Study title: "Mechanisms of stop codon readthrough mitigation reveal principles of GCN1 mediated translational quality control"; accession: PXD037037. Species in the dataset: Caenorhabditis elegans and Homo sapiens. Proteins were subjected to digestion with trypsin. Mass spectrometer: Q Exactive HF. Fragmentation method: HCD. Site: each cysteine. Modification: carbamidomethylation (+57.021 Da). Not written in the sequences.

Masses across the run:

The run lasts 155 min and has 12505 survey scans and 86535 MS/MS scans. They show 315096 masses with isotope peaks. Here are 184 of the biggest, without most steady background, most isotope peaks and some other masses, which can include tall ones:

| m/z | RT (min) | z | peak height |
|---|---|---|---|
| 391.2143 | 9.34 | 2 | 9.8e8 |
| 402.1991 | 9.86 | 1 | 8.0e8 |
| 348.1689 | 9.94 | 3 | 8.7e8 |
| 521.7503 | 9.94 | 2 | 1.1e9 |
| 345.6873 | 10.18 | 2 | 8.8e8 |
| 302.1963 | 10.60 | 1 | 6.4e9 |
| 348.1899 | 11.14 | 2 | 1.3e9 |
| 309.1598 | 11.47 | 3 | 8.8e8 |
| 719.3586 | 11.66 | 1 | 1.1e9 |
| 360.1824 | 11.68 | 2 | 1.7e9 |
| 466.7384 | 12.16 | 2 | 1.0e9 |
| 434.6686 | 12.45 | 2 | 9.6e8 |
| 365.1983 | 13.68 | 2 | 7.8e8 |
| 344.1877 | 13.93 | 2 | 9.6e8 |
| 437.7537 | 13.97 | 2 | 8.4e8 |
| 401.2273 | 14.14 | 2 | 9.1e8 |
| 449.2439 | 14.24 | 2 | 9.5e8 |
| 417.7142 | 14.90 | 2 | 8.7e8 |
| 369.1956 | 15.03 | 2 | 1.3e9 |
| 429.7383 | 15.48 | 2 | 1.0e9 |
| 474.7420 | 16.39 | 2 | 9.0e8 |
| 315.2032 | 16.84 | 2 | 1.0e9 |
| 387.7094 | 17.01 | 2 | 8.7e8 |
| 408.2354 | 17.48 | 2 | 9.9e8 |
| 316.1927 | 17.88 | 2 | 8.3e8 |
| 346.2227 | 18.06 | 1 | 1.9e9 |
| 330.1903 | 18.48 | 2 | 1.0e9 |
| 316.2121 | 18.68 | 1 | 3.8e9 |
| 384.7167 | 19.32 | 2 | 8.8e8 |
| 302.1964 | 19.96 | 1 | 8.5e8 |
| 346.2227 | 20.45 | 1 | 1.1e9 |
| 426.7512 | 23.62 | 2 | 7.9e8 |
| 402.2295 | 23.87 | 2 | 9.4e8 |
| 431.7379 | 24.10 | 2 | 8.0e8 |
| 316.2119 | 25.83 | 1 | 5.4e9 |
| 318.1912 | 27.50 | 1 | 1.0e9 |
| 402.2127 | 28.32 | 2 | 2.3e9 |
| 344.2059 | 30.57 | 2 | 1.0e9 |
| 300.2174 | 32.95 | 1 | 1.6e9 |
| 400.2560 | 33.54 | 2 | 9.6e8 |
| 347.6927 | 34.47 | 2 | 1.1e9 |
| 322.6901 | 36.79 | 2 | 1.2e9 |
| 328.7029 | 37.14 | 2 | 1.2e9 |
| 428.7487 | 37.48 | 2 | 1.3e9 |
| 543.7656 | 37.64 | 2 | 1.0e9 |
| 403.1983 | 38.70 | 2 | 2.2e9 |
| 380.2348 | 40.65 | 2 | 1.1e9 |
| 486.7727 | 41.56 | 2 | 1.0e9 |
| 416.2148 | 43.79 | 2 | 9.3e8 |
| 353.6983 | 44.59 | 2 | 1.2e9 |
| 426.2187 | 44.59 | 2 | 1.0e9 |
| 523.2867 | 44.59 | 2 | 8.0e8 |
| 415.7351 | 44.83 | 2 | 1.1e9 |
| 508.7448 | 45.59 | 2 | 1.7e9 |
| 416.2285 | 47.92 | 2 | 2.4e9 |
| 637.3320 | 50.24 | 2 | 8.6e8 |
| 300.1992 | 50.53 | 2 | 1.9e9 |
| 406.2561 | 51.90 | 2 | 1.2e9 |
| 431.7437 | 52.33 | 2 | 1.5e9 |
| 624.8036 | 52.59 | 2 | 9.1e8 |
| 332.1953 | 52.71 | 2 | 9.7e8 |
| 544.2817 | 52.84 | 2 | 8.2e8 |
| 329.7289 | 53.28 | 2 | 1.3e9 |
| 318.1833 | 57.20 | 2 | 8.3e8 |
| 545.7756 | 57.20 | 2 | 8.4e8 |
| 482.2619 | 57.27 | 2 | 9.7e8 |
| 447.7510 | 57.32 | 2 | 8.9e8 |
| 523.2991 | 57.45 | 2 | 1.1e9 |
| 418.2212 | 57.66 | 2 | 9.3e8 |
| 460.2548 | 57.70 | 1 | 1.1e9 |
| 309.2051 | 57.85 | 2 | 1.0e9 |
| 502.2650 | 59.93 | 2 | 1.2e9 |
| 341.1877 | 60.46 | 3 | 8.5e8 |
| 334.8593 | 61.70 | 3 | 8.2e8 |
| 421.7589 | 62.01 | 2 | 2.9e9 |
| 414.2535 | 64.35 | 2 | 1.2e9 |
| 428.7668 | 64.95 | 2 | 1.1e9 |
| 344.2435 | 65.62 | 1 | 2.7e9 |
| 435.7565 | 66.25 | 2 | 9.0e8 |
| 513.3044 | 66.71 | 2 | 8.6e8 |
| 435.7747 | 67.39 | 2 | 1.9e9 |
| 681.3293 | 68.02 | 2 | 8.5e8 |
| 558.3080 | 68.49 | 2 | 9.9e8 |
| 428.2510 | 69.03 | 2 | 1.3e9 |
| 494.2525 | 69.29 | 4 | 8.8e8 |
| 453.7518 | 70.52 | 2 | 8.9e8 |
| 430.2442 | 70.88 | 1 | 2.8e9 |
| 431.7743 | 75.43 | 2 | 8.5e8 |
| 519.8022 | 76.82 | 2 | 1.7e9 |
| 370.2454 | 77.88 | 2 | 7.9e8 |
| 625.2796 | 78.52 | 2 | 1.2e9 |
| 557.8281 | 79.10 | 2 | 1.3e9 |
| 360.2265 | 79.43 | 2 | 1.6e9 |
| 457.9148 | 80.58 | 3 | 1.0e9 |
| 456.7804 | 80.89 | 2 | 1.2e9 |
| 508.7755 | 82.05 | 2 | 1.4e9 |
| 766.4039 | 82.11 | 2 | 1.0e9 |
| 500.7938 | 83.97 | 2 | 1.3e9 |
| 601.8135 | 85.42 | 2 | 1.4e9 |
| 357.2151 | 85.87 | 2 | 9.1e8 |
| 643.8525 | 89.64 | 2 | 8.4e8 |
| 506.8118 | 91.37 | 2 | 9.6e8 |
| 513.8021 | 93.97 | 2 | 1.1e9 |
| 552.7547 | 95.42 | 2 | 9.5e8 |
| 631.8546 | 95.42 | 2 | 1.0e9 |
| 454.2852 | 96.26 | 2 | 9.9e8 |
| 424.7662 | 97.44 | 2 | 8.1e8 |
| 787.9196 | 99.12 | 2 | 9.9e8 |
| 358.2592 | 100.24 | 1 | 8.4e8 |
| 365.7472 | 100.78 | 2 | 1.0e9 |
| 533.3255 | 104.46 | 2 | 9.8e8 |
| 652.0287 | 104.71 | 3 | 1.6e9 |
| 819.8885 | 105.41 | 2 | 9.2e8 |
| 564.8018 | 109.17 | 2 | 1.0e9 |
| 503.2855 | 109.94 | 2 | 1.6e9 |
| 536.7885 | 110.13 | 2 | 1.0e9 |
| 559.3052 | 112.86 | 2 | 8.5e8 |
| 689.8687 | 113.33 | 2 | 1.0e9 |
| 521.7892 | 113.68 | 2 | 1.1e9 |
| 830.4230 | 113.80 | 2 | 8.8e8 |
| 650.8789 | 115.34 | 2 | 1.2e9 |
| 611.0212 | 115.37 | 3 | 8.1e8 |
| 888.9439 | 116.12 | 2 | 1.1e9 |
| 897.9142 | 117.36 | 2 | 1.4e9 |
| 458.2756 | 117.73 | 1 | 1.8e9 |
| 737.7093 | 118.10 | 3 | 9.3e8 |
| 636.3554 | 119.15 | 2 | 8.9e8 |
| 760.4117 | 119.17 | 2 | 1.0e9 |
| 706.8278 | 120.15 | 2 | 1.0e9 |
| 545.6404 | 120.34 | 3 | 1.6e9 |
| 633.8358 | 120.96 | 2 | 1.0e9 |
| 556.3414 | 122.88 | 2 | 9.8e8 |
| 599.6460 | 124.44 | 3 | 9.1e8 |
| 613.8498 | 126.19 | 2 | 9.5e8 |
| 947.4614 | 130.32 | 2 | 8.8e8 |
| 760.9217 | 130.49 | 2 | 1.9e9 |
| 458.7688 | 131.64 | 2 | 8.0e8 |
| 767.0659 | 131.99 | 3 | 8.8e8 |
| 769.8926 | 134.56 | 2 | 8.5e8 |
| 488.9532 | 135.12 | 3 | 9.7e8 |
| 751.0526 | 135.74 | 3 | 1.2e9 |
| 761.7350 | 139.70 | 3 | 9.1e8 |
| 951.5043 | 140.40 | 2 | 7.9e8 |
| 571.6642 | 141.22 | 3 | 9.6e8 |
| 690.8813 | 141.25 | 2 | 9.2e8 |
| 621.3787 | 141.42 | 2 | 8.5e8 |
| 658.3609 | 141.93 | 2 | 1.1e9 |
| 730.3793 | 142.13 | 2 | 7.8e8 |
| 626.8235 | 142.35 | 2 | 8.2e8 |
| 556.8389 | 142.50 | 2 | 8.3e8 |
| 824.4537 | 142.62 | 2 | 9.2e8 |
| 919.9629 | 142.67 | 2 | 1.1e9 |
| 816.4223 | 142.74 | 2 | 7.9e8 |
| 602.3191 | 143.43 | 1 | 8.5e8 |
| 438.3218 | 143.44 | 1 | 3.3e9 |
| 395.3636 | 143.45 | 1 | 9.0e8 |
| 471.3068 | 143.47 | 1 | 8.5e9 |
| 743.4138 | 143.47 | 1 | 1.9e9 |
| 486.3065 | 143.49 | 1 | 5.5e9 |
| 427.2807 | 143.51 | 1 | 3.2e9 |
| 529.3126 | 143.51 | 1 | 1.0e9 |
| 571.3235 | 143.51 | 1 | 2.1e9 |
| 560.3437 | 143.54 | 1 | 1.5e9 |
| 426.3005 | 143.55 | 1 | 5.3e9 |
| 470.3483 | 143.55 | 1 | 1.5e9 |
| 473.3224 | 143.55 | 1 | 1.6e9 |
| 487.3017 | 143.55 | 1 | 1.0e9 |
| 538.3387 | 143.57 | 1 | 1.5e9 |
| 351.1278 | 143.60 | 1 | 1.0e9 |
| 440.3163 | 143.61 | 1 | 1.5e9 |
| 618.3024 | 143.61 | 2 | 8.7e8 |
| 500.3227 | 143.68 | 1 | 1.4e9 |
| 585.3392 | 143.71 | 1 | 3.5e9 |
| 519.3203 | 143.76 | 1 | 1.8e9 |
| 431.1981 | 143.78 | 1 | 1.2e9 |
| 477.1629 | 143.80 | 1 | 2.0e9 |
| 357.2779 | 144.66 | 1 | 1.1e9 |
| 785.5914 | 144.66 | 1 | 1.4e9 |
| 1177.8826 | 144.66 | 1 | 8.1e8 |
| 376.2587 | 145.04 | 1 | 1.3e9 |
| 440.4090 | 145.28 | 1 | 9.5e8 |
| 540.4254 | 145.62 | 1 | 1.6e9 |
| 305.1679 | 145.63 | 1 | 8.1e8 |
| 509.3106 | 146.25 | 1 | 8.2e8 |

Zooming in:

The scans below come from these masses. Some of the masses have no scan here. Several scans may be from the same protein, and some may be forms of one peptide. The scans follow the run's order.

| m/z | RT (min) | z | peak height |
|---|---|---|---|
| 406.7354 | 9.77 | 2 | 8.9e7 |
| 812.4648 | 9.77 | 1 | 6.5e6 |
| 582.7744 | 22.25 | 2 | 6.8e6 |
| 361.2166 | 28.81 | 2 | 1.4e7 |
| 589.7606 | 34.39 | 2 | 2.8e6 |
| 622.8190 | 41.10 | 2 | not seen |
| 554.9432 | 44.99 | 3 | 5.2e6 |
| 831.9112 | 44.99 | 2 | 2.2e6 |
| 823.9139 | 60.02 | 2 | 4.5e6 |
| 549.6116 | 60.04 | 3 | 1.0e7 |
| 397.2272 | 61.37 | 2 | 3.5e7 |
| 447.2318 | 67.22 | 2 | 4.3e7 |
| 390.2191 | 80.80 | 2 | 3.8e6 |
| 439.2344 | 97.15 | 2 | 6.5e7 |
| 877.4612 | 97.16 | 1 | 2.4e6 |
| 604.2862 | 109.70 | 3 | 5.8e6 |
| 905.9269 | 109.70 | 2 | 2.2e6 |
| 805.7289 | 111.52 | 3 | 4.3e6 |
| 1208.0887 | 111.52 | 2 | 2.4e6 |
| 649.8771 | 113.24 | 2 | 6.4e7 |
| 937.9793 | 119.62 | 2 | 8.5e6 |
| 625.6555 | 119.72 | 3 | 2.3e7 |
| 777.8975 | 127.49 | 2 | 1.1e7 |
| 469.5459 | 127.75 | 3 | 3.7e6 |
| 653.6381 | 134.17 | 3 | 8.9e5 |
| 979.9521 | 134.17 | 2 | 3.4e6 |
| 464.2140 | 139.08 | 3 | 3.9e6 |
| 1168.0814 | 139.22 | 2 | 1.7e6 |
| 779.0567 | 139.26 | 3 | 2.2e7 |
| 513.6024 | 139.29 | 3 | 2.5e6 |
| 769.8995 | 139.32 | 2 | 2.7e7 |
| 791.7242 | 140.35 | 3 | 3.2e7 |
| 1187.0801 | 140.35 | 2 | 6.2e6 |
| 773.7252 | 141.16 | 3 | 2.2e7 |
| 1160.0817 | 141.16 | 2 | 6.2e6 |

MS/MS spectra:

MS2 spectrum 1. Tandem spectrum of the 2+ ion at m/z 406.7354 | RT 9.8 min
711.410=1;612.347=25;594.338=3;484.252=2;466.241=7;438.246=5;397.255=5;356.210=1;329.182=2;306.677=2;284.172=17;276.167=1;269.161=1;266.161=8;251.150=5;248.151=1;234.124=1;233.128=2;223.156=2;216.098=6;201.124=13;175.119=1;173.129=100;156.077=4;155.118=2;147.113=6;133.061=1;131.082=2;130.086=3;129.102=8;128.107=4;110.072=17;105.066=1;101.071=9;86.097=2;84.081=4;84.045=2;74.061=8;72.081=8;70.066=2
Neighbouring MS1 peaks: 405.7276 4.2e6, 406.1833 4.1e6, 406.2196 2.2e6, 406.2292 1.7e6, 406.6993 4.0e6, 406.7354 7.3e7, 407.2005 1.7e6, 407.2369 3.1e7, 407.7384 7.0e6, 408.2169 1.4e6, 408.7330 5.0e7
Possible identities:
1) TVSQLHK 0.85
Fragment ions: 72.081 imm(V), 74.061 a1, 84.045 imm(Q-NH3), 84.081 imm(K-NH3), 86.097 imm(L/I), 101.071 imm(Q), 110.072 imm(H), 129.102 y1-H2O, 130.086 y1-NH3, 147.113 y1, 173.129 a2, 201.124 b2, 216.098 internal-SQ, 223.156 internal-LH-CO, 251.150 internal-LH, 266.161 y2-H2O, 284.172 y2, 306.677 y5^2, 329.182 internal-SQL, 356.210 y6^2, 397.255 y3, 466.241 internal-SQLH, 594.338 y5-H2O, 612.347 y5, 711.410 y6

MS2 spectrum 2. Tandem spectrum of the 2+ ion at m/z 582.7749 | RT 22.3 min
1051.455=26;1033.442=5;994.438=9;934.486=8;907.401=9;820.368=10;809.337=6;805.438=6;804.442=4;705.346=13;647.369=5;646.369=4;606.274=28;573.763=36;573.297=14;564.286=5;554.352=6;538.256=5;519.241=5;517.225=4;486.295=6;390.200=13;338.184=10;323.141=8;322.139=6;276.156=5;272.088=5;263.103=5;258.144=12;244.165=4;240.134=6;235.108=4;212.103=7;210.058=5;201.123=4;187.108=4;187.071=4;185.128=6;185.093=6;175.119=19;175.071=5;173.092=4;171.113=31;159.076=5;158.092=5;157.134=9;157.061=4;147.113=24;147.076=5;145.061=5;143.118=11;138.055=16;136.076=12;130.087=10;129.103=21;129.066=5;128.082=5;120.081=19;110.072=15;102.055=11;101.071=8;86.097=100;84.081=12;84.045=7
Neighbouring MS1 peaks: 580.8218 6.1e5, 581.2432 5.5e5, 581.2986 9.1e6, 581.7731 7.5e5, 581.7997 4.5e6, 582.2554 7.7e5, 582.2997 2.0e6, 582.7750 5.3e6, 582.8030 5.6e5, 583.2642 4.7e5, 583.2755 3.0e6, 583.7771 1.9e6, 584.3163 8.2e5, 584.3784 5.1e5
Possible identities:
1) IGSSDVSENEK 0.99
Fragment ions: 84.045 imm(E-H2O), 84.081 imm(K-NH3), 86.097 imm(L/I), 102.055 imm(E), 129.103 y1-H2O, 130.087 y1-NH3, 143.118 a2, 145.061 internal-GS, 147.076 internal-SS-CO, 147.113 y1, 157.061 internal-SS-H2O, 171.113 b2, 175.071 internal-SS, 187.108 internal-VS, 240.134 b3-H2O, 258.144 b3, 276.156 y2, 390.200 y3, 517.225 y10-H2O^2, 519.241 y4, 573.763 precursor-H2O^2, 606.274 y5, 705.346 y6, 820.368 y7, 907.401 y8, 994.438 y9, 1033.442 y10-H2O, 1051.455 y10

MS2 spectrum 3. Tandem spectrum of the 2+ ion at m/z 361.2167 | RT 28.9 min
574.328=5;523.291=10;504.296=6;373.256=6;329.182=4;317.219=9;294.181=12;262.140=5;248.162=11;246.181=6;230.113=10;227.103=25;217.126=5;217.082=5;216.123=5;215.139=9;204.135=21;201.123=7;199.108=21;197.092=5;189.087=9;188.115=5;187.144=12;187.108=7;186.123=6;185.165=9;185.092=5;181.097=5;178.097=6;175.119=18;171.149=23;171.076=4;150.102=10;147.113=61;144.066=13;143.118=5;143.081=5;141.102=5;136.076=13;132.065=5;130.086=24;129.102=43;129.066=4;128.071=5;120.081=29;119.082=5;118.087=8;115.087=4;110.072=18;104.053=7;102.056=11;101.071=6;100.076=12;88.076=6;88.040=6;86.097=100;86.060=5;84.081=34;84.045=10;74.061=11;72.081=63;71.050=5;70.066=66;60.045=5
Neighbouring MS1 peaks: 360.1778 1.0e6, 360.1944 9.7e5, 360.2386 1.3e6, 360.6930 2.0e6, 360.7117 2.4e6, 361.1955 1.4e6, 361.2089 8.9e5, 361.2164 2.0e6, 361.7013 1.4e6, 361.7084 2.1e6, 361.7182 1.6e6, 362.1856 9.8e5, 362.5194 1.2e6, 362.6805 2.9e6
Possible identities: no confident match

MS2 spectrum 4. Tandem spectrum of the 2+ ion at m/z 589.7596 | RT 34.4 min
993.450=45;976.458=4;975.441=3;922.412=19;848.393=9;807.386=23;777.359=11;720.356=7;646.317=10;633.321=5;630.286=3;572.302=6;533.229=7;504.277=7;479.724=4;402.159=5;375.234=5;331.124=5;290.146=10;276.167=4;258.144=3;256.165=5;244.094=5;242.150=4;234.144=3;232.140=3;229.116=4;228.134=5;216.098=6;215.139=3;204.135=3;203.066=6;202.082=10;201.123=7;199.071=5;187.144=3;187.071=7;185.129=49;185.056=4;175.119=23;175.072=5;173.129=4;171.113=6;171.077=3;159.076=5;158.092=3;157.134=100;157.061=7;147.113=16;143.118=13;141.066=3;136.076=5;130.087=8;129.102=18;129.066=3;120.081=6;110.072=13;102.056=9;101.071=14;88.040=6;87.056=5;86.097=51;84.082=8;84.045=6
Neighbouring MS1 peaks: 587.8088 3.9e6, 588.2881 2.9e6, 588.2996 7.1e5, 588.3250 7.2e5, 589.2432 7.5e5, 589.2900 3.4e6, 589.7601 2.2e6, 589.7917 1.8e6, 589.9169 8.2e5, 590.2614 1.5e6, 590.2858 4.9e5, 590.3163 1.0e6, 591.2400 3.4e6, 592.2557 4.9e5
Possible identities:
1) SDQAMLQDDR 0.99
Fragment ions: 84.045 imm(Q-NH3), 86.097 imm(L/I), 88.040 imm(D), 101.071 imm(Q), 158.092 y1-NH3, 175.072 a2, 175.119 y1, 185.056 b2-H2O, 203.066 b2, 290.146 y2, 331.124 b3, 402.159 b4, 479.724 y8-H2O^2, 533.229 y4, 646.317 y5, 777.359 y6, 848.393 y7, 976.458 y8
Probably co-isolated: AIADSSEEVTR [z=2] - 185.129 b2, 256.165 b3, 276.167 y2, 375.234 y3, 504.277 y4, 633.321 y5, 720.356 y6, 807.386 y7, 922.412 y8, 993.450 y9

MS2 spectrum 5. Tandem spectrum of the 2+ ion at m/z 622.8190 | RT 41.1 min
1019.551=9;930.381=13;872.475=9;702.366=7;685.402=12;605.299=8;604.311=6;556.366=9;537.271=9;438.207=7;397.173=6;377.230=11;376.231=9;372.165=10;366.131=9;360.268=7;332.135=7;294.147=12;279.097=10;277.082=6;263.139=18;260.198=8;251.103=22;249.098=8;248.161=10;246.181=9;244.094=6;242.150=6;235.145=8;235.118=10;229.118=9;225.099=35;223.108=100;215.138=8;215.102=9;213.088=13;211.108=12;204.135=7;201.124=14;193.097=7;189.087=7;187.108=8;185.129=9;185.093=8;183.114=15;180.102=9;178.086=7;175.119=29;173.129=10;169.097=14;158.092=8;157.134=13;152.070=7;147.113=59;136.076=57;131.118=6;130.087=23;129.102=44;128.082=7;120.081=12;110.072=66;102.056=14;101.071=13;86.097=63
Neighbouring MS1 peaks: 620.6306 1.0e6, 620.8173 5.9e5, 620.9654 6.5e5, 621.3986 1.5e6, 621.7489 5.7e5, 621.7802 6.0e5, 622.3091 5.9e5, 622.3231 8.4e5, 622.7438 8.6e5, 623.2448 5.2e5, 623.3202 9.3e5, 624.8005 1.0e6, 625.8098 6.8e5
Possible identities: none found

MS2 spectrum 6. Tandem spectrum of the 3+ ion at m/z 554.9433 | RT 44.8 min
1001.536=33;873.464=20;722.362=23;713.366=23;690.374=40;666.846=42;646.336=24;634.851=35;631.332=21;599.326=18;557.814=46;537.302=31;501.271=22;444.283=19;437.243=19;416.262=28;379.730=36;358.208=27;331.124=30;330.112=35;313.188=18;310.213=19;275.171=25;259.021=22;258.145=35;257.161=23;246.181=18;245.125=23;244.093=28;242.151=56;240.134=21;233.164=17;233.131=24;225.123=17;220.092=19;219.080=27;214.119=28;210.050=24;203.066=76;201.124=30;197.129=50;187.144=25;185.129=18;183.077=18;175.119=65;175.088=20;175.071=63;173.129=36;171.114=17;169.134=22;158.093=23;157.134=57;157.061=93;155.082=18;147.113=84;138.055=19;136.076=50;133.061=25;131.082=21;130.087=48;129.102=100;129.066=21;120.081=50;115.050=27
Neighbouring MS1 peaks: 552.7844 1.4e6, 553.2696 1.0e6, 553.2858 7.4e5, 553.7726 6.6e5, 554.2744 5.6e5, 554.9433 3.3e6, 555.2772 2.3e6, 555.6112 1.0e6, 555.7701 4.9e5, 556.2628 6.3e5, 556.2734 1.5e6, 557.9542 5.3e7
Possible identities:
1) SDQAM(ox)LQDDRVIQK 0.99
Fragment ions: 129.102 y1-H2O, 130.087 y1-NH3, 147.113 y1, 175.071 a2, 203.066 b2, 257.161 y2-H2O, 258.145 y2-NH3, 275.171 y2, 331.124 b3, 379.730 y6^2, 437.243 y7^2, 501.271 y8^2, 557.814 y9^2, 631.332 y10^2, 634.851 y11-CH4SO^2, 666.846 y11^2, 722.362 y12-NH3^2, 1001.536 y8

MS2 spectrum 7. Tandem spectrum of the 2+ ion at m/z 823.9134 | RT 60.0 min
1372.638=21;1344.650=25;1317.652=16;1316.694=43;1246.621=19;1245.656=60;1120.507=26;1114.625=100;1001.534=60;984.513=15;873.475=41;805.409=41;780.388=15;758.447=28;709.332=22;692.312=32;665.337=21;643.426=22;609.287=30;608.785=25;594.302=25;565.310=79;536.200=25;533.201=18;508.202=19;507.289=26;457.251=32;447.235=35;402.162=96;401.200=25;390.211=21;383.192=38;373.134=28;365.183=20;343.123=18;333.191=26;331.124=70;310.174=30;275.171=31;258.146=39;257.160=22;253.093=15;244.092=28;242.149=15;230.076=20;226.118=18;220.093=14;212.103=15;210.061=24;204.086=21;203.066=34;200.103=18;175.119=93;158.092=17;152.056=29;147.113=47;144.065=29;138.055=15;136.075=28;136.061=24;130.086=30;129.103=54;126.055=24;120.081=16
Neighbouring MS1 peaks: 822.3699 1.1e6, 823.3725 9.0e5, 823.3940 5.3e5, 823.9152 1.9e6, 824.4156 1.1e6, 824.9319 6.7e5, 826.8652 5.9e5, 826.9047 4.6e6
Compared with scan 6, this peptide measures about 16.00 Da lighter. Shared peaks include that scan's b2, b3, y1, y2 and y8.
Possible identities:
1) SDQAMLQDDRVIQK 0.99
Fragment ions: 129.103 y1-H2O, 130.086 y1-NH3, 147.113 y1, 203.066 b2, 257.160 y2-H2O, 258.146 y2-NH3, 275.171 y2, 331.124 b3, 402.162 b4, 533.201 b5, 643.426 y5, 758.447 y6, 780.388 y13^2, 873.475 y7, 984.513 y8-NH3, 1001.534 y8, 1114.625 y9, 1245.656 y10, 1316.694 y11, 1344.650 a12, 1372.638 b12

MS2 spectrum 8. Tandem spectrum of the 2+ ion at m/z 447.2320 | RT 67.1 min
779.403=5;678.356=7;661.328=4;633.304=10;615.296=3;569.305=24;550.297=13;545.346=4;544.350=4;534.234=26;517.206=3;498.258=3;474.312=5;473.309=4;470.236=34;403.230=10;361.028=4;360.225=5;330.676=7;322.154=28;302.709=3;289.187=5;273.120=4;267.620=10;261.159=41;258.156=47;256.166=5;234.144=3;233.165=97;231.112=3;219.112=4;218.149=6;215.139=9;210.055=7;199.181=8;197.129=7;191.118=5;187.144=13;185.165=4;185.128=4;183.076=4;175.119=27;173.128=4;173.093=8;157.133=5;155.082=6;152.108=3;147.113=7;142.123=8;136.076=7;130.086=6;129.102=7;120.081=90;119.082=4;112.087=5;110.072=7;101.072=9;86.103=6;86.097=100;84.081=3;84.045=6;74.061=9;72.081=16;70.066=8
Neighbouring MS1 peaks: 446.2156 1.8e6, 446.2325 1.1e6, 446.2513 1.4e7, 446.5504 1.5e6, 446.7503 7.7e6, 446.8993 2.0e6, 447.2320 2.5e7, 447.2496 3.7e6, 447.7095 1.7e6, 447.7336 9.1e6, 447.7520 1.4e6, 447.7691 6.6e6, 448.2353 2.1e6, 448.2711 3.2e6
Possible identities:
1) FIVPDM(ox)R 0.80
Fragment ions: 70.066 imm(P), 72.081 imm(V), 86.097 imm(L/I), 112.087 imm(R-NH3), 120.081 imm(F), 175.119 y1, 197.129 internal-VP, 233.165 a2, 258.156 y2-CH4SO, 261.159 b2, 267.620 y4^2, 322.154 y2, 360.225 b3, 470.236 y4-CH4SO, 517.206 y4-NH3, 534.234 y4, 569.305 y5-CH4SO, 615.296 y5-H2O, 633.304 y5

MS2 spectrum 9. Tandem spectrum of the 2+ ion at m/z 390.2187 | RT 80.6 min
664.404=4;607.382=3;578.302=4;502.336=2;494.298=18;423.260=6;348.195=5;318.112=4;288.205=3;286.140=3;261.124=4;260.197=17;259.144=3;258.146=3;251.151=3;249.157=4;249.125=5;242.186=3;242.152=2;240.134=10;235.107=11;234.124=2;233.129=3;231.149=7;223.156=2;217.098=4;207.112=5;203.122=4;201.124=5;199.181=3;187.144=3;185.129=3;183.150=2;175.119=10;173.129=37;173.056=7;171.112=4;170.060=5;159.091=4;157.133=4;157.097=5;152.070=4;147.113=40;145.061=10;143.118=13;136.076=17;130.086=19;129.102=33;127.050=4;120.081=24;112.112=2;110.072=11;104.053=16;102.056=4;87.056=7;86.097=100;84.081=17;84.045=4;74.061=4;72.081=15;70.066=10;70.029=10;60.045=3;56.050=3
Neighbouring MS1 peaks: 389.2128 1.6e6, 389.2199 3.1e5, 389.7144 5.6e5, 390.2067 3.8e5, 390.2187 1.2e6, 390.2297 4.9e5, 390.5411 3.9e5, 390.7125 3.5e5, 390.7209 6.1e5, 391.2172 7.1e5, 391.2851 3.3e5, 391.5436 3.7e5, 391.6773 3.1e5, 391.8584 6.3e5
Possible identities:
1) N(deam)GLAYLK 0.99
Fragment ions: 84.081 imm(K-NH3), 86.097 imm(L/I), 129.102 y1-H2O, 130.086 y1-NH3, 136.076 imm(Y), 143.118 internal-GL-CO, 145.061 a2, 147.113 y1, 157.133 internal-LA-CO, 171.112 internal-GL, 173.056 b2, 185.129 internal-LA, 207.112 internal-AY-CO, 235.107 internal-AY, 242.152 internal-GLA, 242.186 y2-H2O, 258.146 a3, 260.197 y2, 286.140 b3, 348.195 internal-LAY, 423.260 y3, 494.298 y4, 607.382 y5, 664.404 y6

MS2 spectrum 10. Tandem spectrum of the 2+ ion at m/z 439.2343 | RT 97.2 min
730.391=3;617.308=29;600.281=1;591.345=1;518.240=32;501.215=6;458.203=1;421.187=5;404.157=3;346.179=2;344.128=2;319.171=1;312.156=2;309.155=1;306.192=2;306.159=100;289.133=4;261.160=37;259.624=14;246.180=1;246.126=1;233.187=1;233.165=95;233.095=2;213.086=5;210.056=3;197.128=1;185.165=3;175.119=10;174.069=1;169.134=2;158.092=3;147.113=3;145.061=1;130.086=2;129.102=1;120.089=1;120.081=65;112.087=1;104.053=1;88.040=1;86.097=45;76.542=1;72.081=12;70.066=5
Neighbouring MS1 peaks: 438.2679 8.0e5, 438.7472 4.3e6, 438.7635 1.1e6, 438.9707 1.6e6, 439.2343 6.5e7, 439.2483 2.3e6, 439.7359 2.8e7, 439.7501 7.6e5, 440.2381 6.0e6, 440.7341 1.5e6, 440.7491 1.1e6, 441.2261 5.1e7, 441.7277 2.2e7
Possible identities:
1) FIVPDMR 0.99
Fragment ions: 70.066 imm(P), 72.081 imm(V), 86.097 imm(L/I), 88.040 imm(D), 104.053 imm(M), 112.087 imm(R-NH3), 120.081 imm(F), 158.092 y1-NH3, 169.134 internal-VP-CO, 175.119 y1, 197.128 internal-VP, 213.086 internal-PD, 233.165 a2, 259.624 y4^2, 261.160 b2, 289.133 y2-NH3, 306.159 y2, 309.155 y5^2, 312.156 internal-VPD, 344.128 internal-PDM, 404.157 y3-NH3, 421.187 y3, 501.215 y4-NH3, 518.240 y4, 600.281 y5-NH3, 617.308 y5, 730.391 y6

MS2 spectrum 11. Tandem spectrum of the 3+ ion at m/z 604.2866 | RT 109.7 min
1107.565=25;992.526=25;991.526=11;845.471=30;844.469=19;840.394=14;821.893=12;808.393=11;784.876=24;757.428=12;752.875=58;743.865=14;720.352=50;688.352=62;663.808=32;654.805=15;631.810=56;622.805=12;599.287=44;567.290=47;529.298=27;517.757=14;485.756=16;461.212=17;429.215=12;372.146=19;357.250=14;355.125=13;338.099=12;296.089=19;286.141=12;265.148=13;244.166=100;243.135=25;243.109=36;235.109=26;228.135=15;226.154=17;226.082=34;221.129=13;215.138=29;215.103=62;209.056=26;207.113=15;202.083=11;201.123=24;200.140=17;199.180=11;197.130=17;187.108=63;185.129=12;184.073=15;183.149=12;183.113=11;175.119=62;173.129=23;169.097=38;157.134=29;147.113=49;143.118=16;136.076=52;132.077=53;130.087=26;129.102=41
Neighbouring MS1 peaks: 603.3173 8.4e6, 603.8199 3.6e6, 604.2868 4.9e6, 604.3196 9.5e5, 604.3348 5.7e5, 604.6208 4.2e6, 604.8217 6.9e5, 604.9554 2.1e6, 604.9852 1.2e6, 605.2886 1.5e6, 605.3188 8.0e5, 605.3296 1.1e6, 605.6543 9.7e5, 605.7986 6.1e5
Possible identities:
1) NQELEYIVNDM(ox)RDR 0.99
Fragment ions: 136.076 imm(Y), 175.119 y1, 226.082 b2-NH3, 243.109 b2, 355.125 b3-NH3, 372.146 b3, 429.215 y3-NH3, 461.212 y7^2, 485.756 y8-CH4SO^2, 517.757 y8^2, 567.290 y9-CH4SO^2, 599.287 y9^2, 631.810 y10-CH4SO^2, 654.805 y10-H2O^2, 663.808 y10^2, 688.352 y11-CH4SO^2, 720.352 y11^2, 752.875 y12-CH4SO^2, 784.876 y12^2, 840.394 y13-NH3^2

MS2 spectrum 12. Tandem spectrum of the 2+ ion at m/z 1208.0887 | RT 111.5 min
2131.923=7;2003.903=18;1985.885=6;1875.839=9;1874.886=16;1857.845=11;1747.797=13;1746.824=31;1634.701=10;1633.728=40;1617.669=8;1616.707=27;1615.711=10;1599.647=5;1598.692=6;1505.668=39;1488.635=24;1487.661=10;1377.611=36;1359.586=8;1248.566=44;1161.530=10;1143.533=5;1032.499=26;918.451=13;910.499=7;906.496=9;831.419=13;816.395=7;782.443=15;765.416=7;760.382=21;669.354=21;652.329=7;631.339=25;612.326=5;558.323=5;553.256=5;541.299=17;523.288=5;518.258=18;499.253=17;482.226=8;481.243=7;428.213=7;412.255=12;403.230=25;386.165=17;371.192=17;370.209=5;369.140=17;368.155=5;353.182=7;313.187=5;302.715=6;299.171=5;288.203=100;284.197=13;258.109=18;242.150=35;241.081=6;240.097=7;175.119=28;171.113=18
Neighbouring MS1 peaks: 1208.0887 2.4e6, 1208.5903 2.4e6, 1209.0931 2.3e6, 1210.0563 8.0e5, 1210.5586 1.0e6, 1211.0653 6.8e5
Possible identities:
1) AVIQEQLQQESENSAELDDIR 0.99
Fragment ions: 171.113 b2, 175.119 y1, 240.097 internal-QE-H2O, 242.150 internal-IQ, 258.109 internal-QE, 284.197 b3, 288.203 y2, 353.182 internal-IQE-H2O, 368.155 internal-QEQ-H2O, 370.209 internal-QLQ, 371.192 internal-IQE, 386.165 internal-QEQ, 403.230 y3, 412.255 b4, 499.253 internal-IQEQ, 518.258 y4, 523.288 b5-H2O, 541.299 b5, 631.339 y5, 652.329 b6-NH3, 669.354 b6, 760.382 y6, 765.416 b7-NH3, 782.443 b7, 831.419 y7, 910.499 b8, 918.451 y8, 1032.499 y9, 1143.533 y10-H2O, 1161.530 y10, 1248.566 y11, 1359.586 y12-H2O, 1377.611 y12, 1487.661 y13-H2O, 1488.635 y13-NH3, 1505.668 y13, 1615.711 y14-H2O, 1616.707 y14-NH3, 1633.728 y14, 1746.824 y15, 1857.845 y16-NH3, 1874.886 y16, 1985.885 y17-H2O, 2003.903 y17

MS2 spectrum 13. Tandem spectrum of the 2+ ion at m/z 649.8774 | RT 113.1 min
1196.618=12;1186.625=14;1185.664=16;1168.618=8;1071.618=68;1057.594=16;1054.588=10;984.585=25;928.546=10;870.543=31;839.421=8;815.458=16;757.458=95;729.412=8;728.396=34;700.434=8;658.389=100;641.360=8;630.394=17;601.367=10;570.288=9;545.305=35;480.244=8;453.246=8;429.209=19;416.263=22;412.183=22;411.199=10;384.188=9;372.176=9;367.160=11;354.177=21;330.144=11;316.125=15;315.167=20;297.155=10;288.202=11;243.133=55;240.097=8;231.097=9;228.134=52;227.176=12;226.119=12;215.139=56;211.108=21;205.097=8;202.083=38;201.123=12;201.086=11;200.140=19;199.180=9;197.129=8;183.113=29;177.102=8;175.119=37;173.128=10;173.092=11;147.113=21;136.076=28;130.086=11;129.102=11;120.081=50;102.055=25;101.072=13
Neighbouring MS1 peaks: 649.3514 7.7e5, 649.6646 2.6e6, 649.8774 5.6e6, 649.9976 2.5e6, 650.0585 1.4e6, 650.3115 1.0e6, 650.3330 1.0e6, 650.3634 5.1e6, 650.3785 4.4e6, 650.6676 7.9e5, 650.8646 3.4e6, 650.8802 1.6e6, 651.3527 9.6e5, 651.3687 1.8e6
Possible identities:
1) INSNLVLEQLR 0.99
Fragment ions: 101.072 imm(Q), 102.055 imm(E), 175.119 y1, 200.140 a2, 202.083 internal-NS, 211.108 b2-NH3, 215.139 internal-LE-CO, 228.134 b2, 243.133 internal-LE, 288.202 y2, 297.155 b3-H2O, 315.167 b3, 316.125 internal-NSN, 411.199 b4-H2O, 412.183 b4-NH3, 416.263 y3, 429.209 b4, 545.305 y4, 641.360 b6, 658.389 y5, 757.458 y6, 870.543 y7, 984.585 y8, 1054.588 y9-NH3, 1071.618 y9, 1185.664 y10

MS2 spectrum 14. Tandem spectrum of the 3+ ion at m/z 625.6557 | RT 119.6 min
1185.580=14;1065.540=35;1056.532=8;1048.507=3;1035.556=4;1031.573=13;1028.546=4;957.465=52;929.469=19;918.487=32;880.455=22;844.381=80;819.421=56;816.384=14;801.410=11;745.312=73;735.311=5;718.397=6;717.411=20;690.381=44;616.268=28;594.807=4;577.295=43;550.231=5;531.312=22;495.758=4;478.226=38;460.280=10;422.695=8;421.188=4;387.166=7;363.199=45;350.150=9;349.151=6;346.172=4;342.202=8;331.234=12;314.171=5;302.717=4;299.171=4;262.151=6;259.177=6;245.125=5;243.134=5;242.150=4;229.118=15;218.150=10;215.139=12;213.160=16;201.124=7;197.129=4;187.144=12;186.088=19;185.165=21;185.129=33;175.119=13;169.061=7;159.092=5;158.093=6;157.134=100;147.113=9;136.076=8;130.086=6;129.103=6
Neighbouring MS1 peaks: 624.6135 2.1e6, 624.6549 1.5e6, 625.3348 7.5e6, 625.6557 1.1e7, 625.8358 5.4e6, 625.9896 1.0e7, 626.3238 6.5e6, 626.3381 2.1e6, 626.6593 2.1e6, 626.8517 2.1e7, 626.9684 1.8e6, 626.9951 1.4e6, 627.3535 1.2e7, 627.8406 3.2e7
Possible identities:
1) RETNDEVLVELVDTSR 0.99
Fragment ions: 158.093 y1-NH3, 175.119 y1, 185.165 internal-VL-CO, 201.124 internal-EV-CO, 213.160 internal-VL, 215.139 internal-EL-CO, 229.118 internal-EV, 243.134 internal-EL, 245.125 y2-NH3, 262.151 y2, 342.202 internal-EVL, 346.172 y3-NH3, 363.199 y3, 422.695 b7^2, 478.226 y4, 577.295 y5, 616.268 b5, 690.381 y6, 745.312 b6, 801.410 y7-H2O, 816.384 a7, 819.421 y7, 844.381 b7, 918.487 y8, 929.469 a8, 957.465 b8, 1031.573 y9, 1056.532 b9, 1185.580 b10

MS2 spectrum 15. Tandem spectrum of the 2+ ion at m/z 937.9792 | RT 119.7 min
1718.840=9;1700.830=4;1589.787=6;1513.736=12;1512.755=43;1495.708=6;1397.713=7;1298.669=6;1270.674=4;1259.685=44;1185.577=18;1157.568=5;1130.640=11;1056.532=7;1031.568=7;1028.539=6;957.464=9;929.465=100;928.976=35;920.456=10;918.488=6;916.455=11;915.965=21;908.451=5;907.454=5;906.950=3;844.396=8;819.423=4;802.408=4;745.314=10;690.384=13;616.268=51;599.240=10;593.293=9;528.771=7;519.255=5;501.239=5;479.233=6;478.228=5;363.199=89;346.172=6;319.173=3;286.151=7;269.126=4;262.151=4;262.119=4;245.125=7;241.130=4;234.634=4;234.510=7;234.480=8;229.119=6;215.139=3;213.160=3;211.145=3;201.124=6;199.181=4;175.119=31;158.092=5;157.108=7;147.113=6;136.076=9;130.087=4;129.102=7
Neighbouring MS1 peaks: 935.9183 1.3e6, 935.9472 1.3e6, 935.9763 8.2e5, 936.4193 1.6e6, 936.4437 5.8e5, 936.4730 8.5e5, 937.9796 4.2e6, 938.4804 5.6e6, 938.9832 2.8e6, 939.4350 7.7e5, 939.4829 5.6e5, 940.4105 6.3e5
The same neutral mass as scan 14, in a different charge state and at about the same time. Shared peaks include that scan's y1, y2, y3, y4, y6, y7, y8 and y9.
Possible identities:
1) RETNDEVLVELVDTSR 0.99
Fragment ions: 157.108 y1-H2O, 158.092 y1-NH3, 175.119 y1, 201.124 internal-EV-CO, 213.160 internal-VL, 229.119 internal-EV, 245.125 y2-NH3, 262.151 y2, 269.126 b2-NH3, 286.151 b2, 346.172 y3-NH3, 363.199 y3, 478.228 y4, 479.233 b8^2, 501.239 b4, 528.771 b9^2, 593.293 b10^2, 599.240 b5-NH3, 616.268 b5, 690.384 y6, 745.314 b6, 802.408 y7-NH3, 819.423 y7, 918.488 y8, 928.976 precursor-H2O^2, 929.465 precursor-NH3^2, 957.464 b8, 1028.539 a9, 1031.568 y9, 1056.532 b9, 1130.640 y10, 1185.577 b10, 1259.685 y11, 1298.669 b11, 1397.713 b12, 1495.708 b13-NH3, 1512.755 b13, 1589.787 y14, 1700.830 b15, 1718.840 y15

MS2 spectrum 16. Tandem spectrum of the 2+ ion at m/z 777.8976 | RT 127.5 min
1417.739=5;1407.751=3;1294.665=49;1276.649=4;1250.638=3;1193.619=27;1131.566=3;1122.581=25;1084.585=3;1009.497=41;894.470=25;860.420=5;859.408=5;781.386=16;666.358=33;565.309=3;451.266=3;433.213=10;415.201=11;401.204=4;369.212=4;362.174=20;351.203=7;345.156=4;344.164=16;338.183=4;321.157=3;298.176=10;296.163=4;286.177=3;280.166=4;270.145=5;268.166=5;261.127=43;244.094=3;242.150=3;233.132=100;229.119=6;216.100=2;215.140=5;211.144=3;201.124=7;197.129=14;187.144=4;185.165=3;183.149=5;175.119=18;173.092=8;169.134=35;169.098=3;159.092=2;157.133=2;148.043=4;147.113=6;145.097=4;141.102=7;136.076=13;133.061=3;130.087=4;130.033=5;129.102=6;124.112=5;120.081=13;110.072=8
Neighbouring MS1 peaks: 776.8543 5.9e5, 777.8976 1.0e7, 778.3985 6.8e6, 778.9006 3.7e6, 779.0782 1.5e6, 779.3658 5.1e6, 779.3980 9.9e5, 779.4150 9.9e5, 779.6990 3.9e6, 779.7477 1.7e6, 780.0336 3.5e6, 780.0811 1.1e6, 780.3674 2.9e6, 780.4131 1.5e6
Possible identities:
1) M(ox)ITALDIDTNLYR 0.99
Fragment ions: 136.076 imm(Y), 145.097 internal-TA-CO, 173.092 internal-TA, 175.119 y1, 187.144 internal-IT-CO, 197.129 b2-CH4SO, 201.124 internal-LD-CO, 215.140 internal-IT, 216.100 internal-TN, 229.119 internal-LD, 233.132 a2, 261.127 b2, 268.166 internal-ITA-H2O, 286.177 internal-ITA, 298.176 b3-CH4SO, 321.157 y2-NH3, 338.183 y2, 344.164 b3-H2O, 362.174 b3, 369.212 b4-CH4SO, 401.204 internal-TALD, 415.201 b4-H2O, 433.213 b4, 451.266 y3, 565.309 y4, 666.358 y5, 781.386 y6, 894.470 y7, 1009.497 y8, 1122.581 y9, 1193.619 y10, 1276.649 y11-H2O, 1294.665 y11, 1407.751 y12

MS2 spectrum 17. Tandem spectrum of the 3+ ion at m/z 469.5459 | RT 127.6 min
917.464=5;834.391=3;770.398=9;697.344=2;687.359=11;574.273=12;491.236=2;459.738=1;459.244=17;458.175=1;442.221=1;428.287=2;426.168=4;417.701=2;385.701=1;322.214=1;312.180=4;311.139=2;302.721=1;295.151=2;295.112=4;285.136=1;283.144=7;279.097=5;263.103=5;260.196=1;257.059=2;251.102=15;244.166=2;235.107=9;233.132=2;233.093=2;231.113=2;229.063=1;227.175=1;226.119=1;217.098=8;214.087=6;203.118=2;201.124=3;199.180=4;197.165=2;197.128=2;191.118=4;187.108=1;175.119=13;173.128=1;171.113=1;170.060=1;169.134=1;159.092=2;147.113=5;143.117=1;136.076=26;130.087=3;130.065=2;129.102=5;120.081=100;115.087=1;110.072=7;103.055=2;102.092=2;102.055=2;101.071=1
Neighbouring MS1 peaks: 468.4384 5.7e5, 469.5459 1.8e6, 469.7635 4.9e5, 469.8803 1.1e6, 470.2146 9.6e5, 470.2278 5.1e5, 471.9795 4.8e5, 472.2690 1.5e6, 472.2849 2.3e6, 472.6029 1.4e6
Possible identities:
1) FDYFM(ox)IDFHR 0.99
Fragment ions: 110.072 imm(H), 120.081 imm(F), 136.076 imm(Y), 175.119 y1, 235.107 a2, 251.102 internal-DY-CO, 263.103 b2, 279.097 internal-DY, 283.144 internal-YF-CO, 285.136 internal-FH, 295.112 internal-FM(ox), 295.151 y2-NH3, 311.139 internal-YF, 312.180 y2, 385.701 y6-CH4SO^2, 417.701 y6^2, 426.168 b3, 442.221 y3-NH3, 458.175 internal-YFM(ox), 459.244 y3, 491.236 y7^2, 574.273 y4, 687.359 y5, 770.398 y6-CH4SO, 834.391 y6, 917.464 y7-CH4SO

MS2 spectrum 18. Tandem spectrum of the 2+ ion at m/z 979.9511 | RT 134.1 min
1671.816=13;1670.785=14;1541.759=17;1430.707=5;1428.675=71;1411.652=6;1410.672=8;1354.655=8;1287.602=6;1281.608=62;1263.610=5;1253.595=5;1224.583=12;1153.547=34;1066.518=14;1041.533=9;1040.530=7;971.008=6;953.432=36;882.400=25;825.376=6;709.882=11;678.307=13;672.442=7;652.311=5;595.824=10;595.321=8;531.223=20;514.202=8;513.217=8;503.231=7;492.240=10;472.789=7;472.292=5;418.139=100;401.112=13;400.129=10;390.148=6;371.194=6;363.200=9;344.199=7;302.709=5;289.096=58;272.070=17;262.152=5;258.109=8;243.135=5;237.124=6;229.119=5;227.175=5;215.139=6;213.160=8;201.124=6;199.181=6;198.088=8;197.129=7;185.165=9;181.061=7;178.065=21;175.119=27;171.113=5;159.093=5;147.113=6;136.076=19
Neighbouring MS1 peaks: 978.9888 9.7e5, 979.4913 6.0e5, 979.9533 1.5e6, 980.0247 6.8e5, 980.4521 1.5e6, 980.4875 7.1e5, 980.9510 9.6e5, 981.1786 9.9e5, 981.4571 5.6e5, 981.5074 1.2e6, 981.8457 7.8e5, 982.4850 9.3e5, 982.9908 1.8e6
Possible identities:
1) CQEIFGASIAGFGEETSR 0.99
Fragment ions: 175.119 y1, 201.124 internal-SI, 215.139 internal-EI-CO, 243.135 internal-EI, 258.109 internal-QE, 262.152 y2, 272.070 b2-NH3, 289.096 b2, 363.200 y3, 371.194 internal-QEI, 390.148 a3, 400.129 b3-H2O, 401.112 b3-NH3, 418.139 b3, 492.240 y4, 503.231 a4, 513.217 b4-H2O, 514.202 b4-NH3, 531.223 b4, 678.307 y6, 825.376 y7, 882.400 y8, 953.432 y9, 1066.518 y10, 1153.547 y11, 1224.583 y12, 1410.672 y14-H2O, 1411.652 y14-NH3, 1428.675 y14, 1541.759 y15, 1670.785 y16

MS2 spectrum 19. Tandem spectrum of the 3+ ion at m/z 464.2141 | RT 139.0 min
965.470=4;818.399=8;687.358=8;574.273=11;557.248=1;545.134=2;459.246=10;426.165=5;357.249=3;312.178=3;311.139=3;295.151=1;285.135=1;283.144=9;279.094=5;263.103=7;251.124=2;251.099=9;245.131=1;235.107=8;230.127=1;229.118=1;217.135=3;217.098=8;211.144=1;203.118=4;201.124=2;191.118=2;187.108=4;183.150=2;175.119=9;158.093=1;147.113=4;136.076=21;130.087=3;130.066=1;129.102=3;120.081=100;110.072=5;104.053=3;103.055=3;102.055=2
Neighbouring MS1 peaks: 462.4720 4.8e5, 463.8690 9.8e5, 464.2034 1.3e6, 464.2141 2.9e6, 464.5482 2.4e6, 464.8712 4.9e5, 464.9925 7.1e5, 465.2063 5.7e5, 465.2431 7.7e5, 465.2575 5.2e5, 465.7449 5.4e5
Relative to scan 17, this peptide measures about 16.00 Da lighter. The peaks in common include scan 17's b2, b3, y1, y2, y3, y4 and y5. Shifted by that mass: scan 17's y6 to 818.399.
Possible identities:
1) FDYFMIDFHR 0.99
Fragment ions: 104.053 imm(M), 110.072 imm(H), 120.081 imm(F), 136.076 imm(Y), 158.093 y1-NH3, 175.119 y1, 201.124 internal-ID-CO, 217.135 internal-MI-CO, 229.118 internal-ID, 230.127 y3^2, 235.107 a2, 245.131 internal-MI, 263.103 b2, 283.144 internal-YF-CO, 285.135 internal-FH, 295.151 y2-NH3, 311.139 internal-YF, 312.178 y2, 426.165 b3, 459.246 y3, 557.248 y4-NH3, 574.273 y4, 687.358 y5, 818.399 y6, 965.470 y7

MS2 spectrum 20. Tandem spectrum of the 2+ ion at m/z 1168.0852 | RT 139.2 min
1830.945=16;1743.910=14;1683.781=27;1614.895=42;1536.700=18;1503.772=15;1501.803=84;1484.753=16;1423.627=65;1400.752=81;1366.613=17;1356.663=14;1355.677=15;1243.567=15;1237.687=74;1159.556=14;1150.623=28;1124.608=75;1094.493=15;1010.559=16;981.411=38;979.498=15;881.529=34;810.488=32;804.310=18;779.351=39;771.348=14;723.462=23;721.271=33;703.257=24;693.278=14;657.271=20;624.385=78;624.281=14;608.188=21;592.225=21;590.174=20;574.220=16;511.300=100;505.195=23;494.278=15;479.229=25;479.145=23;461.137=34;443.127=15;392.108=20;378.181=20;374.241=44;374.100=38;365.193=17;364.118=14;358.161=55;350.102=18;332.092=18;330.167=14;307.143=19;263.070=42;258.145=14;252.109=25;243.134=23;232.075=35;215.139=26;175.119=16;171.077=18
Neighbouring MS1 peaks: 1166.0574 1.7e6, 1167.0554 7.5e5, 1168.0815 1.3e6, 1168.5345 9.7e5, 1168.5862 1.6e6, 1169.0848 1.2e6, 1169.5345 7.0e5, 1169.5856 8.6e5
Possible identities:
1) IEDM(ox)SELTYLNEASVLHNLK 0.99
Fragment ions: 215.139 a2, 243.134 b2, 252.109 internal-HN, 258.145 internal-ASV, 263.070 internal-DM(ox), 330.167 a3, 332.092 internal-DM(ox)S-H2O, 350.102 internal-DM(ox)S, 358.161 b3, 364.118 internal-M(ox)SE, 365.193 internal-LHN, 374.241 y3, 479.145 internal-EDM(ox)S, 494.278 y4-NH3, 505.195 b4, 511.300 y4, 574.220 b5-H2O, 592.225 b5, 624.385 y5, 657.271 b6-CH4SO, 693.278 a6, 703.257 b6-H2O, 721.271 b6, 723.462 y6, 810.488 y7, 881.529 y8, 1010.559 y9, 1124.608 y10, 1159.556 precursor-NH3^2, 1237.687 y11, 1400.752 y12, 1484.753 y13-NH3, 1501.803 y13, 1614.895 y14, 1743.910 y15, 1830.945 y16

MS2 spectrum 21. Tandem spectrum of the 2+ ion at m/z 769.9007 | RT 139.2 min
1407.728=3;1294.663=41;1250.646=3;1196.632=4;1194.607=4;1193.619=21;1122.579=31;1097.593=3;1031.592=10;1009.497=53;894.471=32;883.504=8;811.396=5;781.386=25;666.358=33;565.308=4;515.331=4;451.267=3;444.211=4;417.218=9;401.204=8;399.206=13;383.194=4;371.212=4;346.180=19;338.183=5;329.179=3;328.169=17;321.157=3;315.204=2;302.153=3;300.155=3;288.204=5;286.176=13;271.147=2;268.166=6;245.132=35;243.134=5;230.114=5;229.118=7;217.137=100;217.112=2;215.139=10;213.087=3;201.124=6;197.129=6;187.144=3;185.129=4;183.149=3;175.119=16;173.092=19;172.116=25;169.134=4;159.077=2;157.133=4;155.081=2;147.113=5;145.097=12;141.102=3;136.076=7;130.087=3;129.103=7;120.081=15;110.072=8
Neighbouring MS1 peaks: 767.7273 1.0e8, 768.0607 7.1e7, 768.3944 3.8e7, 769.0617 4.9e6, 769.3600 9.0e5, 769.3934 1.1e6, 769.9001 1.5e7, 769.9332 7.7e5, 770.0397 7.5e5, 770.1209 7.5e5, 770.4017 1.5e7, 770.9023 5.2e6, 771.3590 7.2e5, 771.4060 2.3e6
Against scan 16, this peptide measures about 15.99 Da lighter. Shared peaks include that scan's y4, y5, y6, y7, y8, y9, y10 and y11. Moved by the same mass: that scan's b2 to 245.132, b3 to 346.180, b4 to 417.218.
Possible identities:
1) MITALDIDTNLYR 0.99
Fragment ions: 136.076 imm(Y), 145.097 internal-TA-CO, 155.081 internal-TA-H2O, 157.133 internal-AL-CO, 173.092 internal-TA, 175.119 y1, 185.129 internal-AL, 187.144 internal-IT-CO, 197.129 internal-IT-H2O, 201.124 internal-LD-CO, 215.139 internal-IT, 217.137 a2, 229.118 internal-LD, 245.132 b2, 268.166 internal-ITA-H2O, 286.176 internal-ITA, 300.155 internal-ALD, 321.157 y2-NH3, 328.169 b3-H2O, 338.183 y2, 346.180 b3, 399.206 b4-H2O, 401.204 internal-TALD, 417.218 b4, 444.211 internal-IDTN, 451.267 y3, 565.308 y4, 666.358 y5, 781.386 y6, 894.471 y7, 1009.497 y8, 1122.579 y9, 1193.619 y10, 1294.663 y11
Probably co-isolated: TGAIVDVPVGDGLLGR [z=2] - 159.077 b2, 230.114 b3, 515.331 y5, 883.504 y9, 1097.593 y11

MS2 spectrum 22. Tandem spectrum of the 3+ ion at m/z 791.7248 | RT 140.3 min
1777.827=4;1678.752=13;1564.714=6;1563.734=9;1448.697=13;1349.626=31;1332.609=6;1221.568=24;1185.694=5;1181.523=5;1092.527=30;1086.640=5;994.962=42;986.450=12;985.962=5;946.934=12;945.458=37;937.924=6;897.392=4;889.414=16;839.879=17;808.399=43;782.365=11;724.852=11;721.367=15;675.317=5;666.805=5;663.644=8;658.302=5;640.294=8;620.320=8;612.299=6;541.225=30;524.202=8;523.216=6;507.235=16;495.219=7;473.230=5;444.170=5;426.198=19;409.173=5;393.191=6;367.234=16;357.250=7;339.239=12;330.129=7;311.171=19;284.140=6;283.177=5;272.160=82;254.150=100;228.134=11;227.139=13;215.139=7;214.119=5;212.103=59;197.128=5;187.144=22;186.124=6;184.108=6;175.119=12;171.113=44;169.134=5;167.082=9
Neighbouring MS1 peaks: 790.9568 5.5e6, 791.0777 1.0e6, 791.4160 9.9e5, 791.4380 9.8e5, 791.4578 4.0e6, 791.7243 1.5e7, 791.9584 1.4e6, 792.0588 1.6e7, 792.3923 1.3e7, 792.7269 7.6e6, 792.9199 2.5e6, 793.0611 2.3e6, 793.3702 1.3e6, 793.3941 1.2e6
Possible identities:
1) GITLPNVDDVQEFHSTINSMR 0.99
Fragment ions: 171.113 b2, 175.119 y1, 184.108 internal-PN-CO, 186.124 internal-NV-CO, 187.144 internal-IT-CO, 197.128 internal-IT-H2O, 212.103 internal-PN, 214.119 internal-NV, 215.139 internal-IT, 228.134 internal-VQ, 254.150 b3-H2O, 272.160 b3, 311.171 internal-PNV, 330.129 internal-VDD, 367.234 b4-H2O, 393.191 y3, 426.198 internal-PNVD, 444.170 internal-NVDD, 473.230 y8^2, 507.235 y4, 541.225 internal-PNVDD, 620.320 y5, 640.294 internal-PNVDDV, 666.805 y11-NH3^2, 675.317 y11^2, 721.367 y6, 724.852 y12^2, 782.365 y13^2, 808.399 y7, 839.879 y14^2, 889.414 y15^2, 937.924 y16-NH3^2, 945.458 y8, 985.962 y17-H2O^2, 986.450 y17-NH3^2, 994.962 y17^2, 1092.527 y9, 1221.568 y10, 1332.609 y11-NH3, 1349.626 y11, 1448.697 y12, 1563.734 y13, 1678.752 y14, 1777.827 y15

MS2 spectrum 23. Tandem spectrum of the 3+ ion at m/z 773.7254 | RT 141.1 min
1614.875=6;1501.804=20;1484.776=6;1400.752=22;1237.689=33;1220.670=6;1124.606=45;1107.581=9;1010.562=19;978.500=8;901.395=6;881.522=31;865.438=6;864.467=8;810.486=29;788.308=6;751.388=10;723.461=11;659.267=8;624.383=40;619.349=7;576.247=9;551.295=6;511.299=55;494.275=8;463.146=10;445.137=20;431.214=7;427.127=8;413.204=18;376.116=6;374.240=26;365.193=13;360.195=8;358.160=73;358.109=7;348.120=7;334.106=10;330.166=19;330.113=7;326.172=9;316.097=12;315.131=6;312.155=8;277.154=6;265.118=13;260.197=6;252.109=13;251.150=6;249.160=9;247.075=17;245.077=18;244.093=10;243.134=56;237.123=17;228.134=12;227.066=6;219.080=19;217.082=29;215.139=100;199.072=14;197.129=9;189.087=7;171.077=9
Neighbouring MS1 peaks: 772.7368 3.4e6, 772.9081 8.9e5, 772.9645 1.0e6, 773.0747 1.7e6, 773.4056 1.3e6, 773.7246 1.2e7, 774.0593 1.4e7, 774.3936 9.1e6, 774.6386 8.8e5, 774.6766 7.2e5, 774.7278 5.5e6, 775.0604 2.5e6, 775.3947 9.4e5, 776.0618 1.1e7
Compared with scan 20, this peptide measures about 16.00 Da lighter. Shared peaks include that scan's y7, y8, y9, y10, y11, y12, y13 and y14.
Possible identities:
1) IEDMSELTYLNEASVLHNLK 0.99
Fragment ions: 189.087 internal-SE-CO, 199.072 internal-SE-H2O, 215.139 a2, 217.082 internal-SE, 219.080 internal-MS, 227.066 internal-ED-H2O, 228.134 internal-LN, 237.123 internal-TY-CO, 243.134 b2, 244.093 internal-NE, 245.077 internal-ED, 247.075 internal-DM, 249.160 internal-YL-CO, 251.150 internal-LH, 252.109 internal-HN, 260.197 y2, 265.118 internal-TY, 277.154 internal-YL, 315.131 internal-NEA, 316.097 internal-DMS-H2O, 330.113 internal-MSE-H2O, 330.166 a3, 334.106 internal-DMS, 348.120 internal-MSE, 358.109 internal-EDM-H2O, 358.160 b3, 365.193 internal-LHN, 374.240 y3, 376.116 internal-EDM, 431.214 internal-SELT, 463.146 internal-EDMS, 494.275 y4-NH3, 511.299 y4, 619.349 y11^2, 624.383 y5, 810.486 y7, 881.522 y8, 901.395 b8-H2O, 1010.562 y9, 1107.581 y10-NH3, 1124.606 y10, 1220.670 y11-NH3, 1237.689 y11, 1400.752 y12, 1484.776 y13-NH3, 1501.804 y13, 1614.875 y14

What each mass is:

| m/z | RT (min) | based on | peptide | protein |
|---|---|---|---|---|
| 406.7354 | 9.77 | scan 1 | TVSQLHK | nmy-1 |
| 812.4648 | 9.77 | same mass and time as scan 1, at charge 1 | TVSQLHK | nmy-1 |
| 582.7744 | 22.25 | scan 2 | IGSSDVSENEK | fars-1 |
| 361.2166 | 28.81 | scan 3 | unknown | - |
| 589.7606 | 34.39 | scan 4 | SDQAMLQDDR | nmy-1 |
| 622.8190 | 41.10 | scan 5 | unknown | - |
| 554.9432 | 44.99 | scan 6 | SDQAM(ox)LQDDRVIQK | nmy-1 |
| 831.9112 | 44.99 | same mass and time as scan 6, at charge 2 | SDQAM(ox)LQDDRVIQK | nmy-1 |
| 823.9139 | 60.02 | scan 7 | SDQAMLQDDRVIQK | nmy-1 |
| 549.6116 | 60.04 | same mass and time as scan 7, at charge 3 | SDQAMLQDDRVIQK | nmy-1 |
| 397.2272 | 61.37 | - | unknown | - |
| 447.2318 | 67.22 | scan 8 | FIVPDM(ox)R (uncertain) | nmy-1, if the peptide is right |
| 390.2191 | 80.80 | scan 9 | N(deam)GLAYLK | nmy-1 |
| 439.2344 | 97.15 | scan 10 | FIVPDMR | nmy-1 |
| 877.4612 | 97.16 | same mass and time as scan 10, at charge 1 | FIVPDMR | nmy-1 |
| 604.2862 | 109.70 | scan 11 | NQELEYIVNDM(ox)RDR | nmy-1 |
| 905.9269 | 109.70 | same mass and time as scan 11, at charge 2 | NQELEYIVNDM(ox)RDR | nmy-1 |
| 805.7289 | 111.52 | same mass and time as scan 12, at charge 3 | AVIQEQLQQESENSAELDDIR | nmy-1 |
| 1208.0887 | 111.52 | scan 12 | AVIQEQLQQESENSAELDDIR | nmy-1 |
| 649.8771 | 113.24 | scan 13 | INSNLVLEQLR | nmy-1 |
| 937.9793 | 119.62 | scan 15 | RETNDEVLVELVDTSR | nmy-1 |
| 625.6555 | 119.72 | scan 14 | RETNDEVLVELVDTSR | nmy-1 |
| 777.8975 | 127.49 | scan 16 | M(ox)ITALDIDTNLYR | nmy-1 |
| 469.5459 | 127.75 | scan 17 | FDYFM(ox)IDFHR | mrpl-2 |
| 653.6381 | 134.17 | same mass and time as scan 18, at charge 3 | CQEIFGASIAGFGEETSR | Mitochondrial import inner membrane translocase subunit Tim21 (Q9TXR7) |
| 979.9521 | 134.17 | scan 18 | CQEIFGASIAGFGEETSR | Mitochondrial import inner membrane translocase subunit Tim21 (Q9TXR7) |
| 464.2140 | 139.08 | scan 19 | FDYFMIDFHR | mrpl-2 |
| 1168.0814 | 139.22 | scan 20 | IEDM(ox)SELTYLNEASVLHNLK | nmy-1 |
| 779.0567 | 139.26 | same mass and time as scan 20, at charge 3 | IEDM(ox)SELTYLNEASVLHNLK | nmy-1 |
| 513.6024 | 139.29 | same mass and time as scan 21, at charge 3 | MITALDIDTNLYR | nmy-1 |
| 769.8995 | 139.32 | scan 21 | MITALDIDTNLYR | nmy-1 |
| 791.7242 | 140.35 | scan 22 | GITLPNVDDVQEFHSTINSMR | nmy-1 |
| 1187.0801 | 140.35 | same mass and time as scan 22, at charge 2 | GITLPNVDDVQEFHSTINSMR | nmy-1 |
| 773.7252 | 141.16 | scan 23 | IEDMSELTYLNEASVLHNLK | nmy-1 |
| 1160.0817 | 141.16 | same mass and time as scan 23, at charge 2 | IEDMSELTYLNEASVLHNLK | nmy-1 |

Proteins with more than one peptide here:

- Scans 1, 4, 6, 7, 9, 10, 11, 12, 13, 14, 15, 16, 20, 21, 22 and 23: 12 peptides of Myosin-11 (nmy-1, Q20641). These scans cover residues 45-60, 80-99, 321-341, 374-387, 567-573, 651-657, 689-699, 749-761, 821-827, 889-909 and 916-929 of its 1963 residues. Scan 8 may belong here too.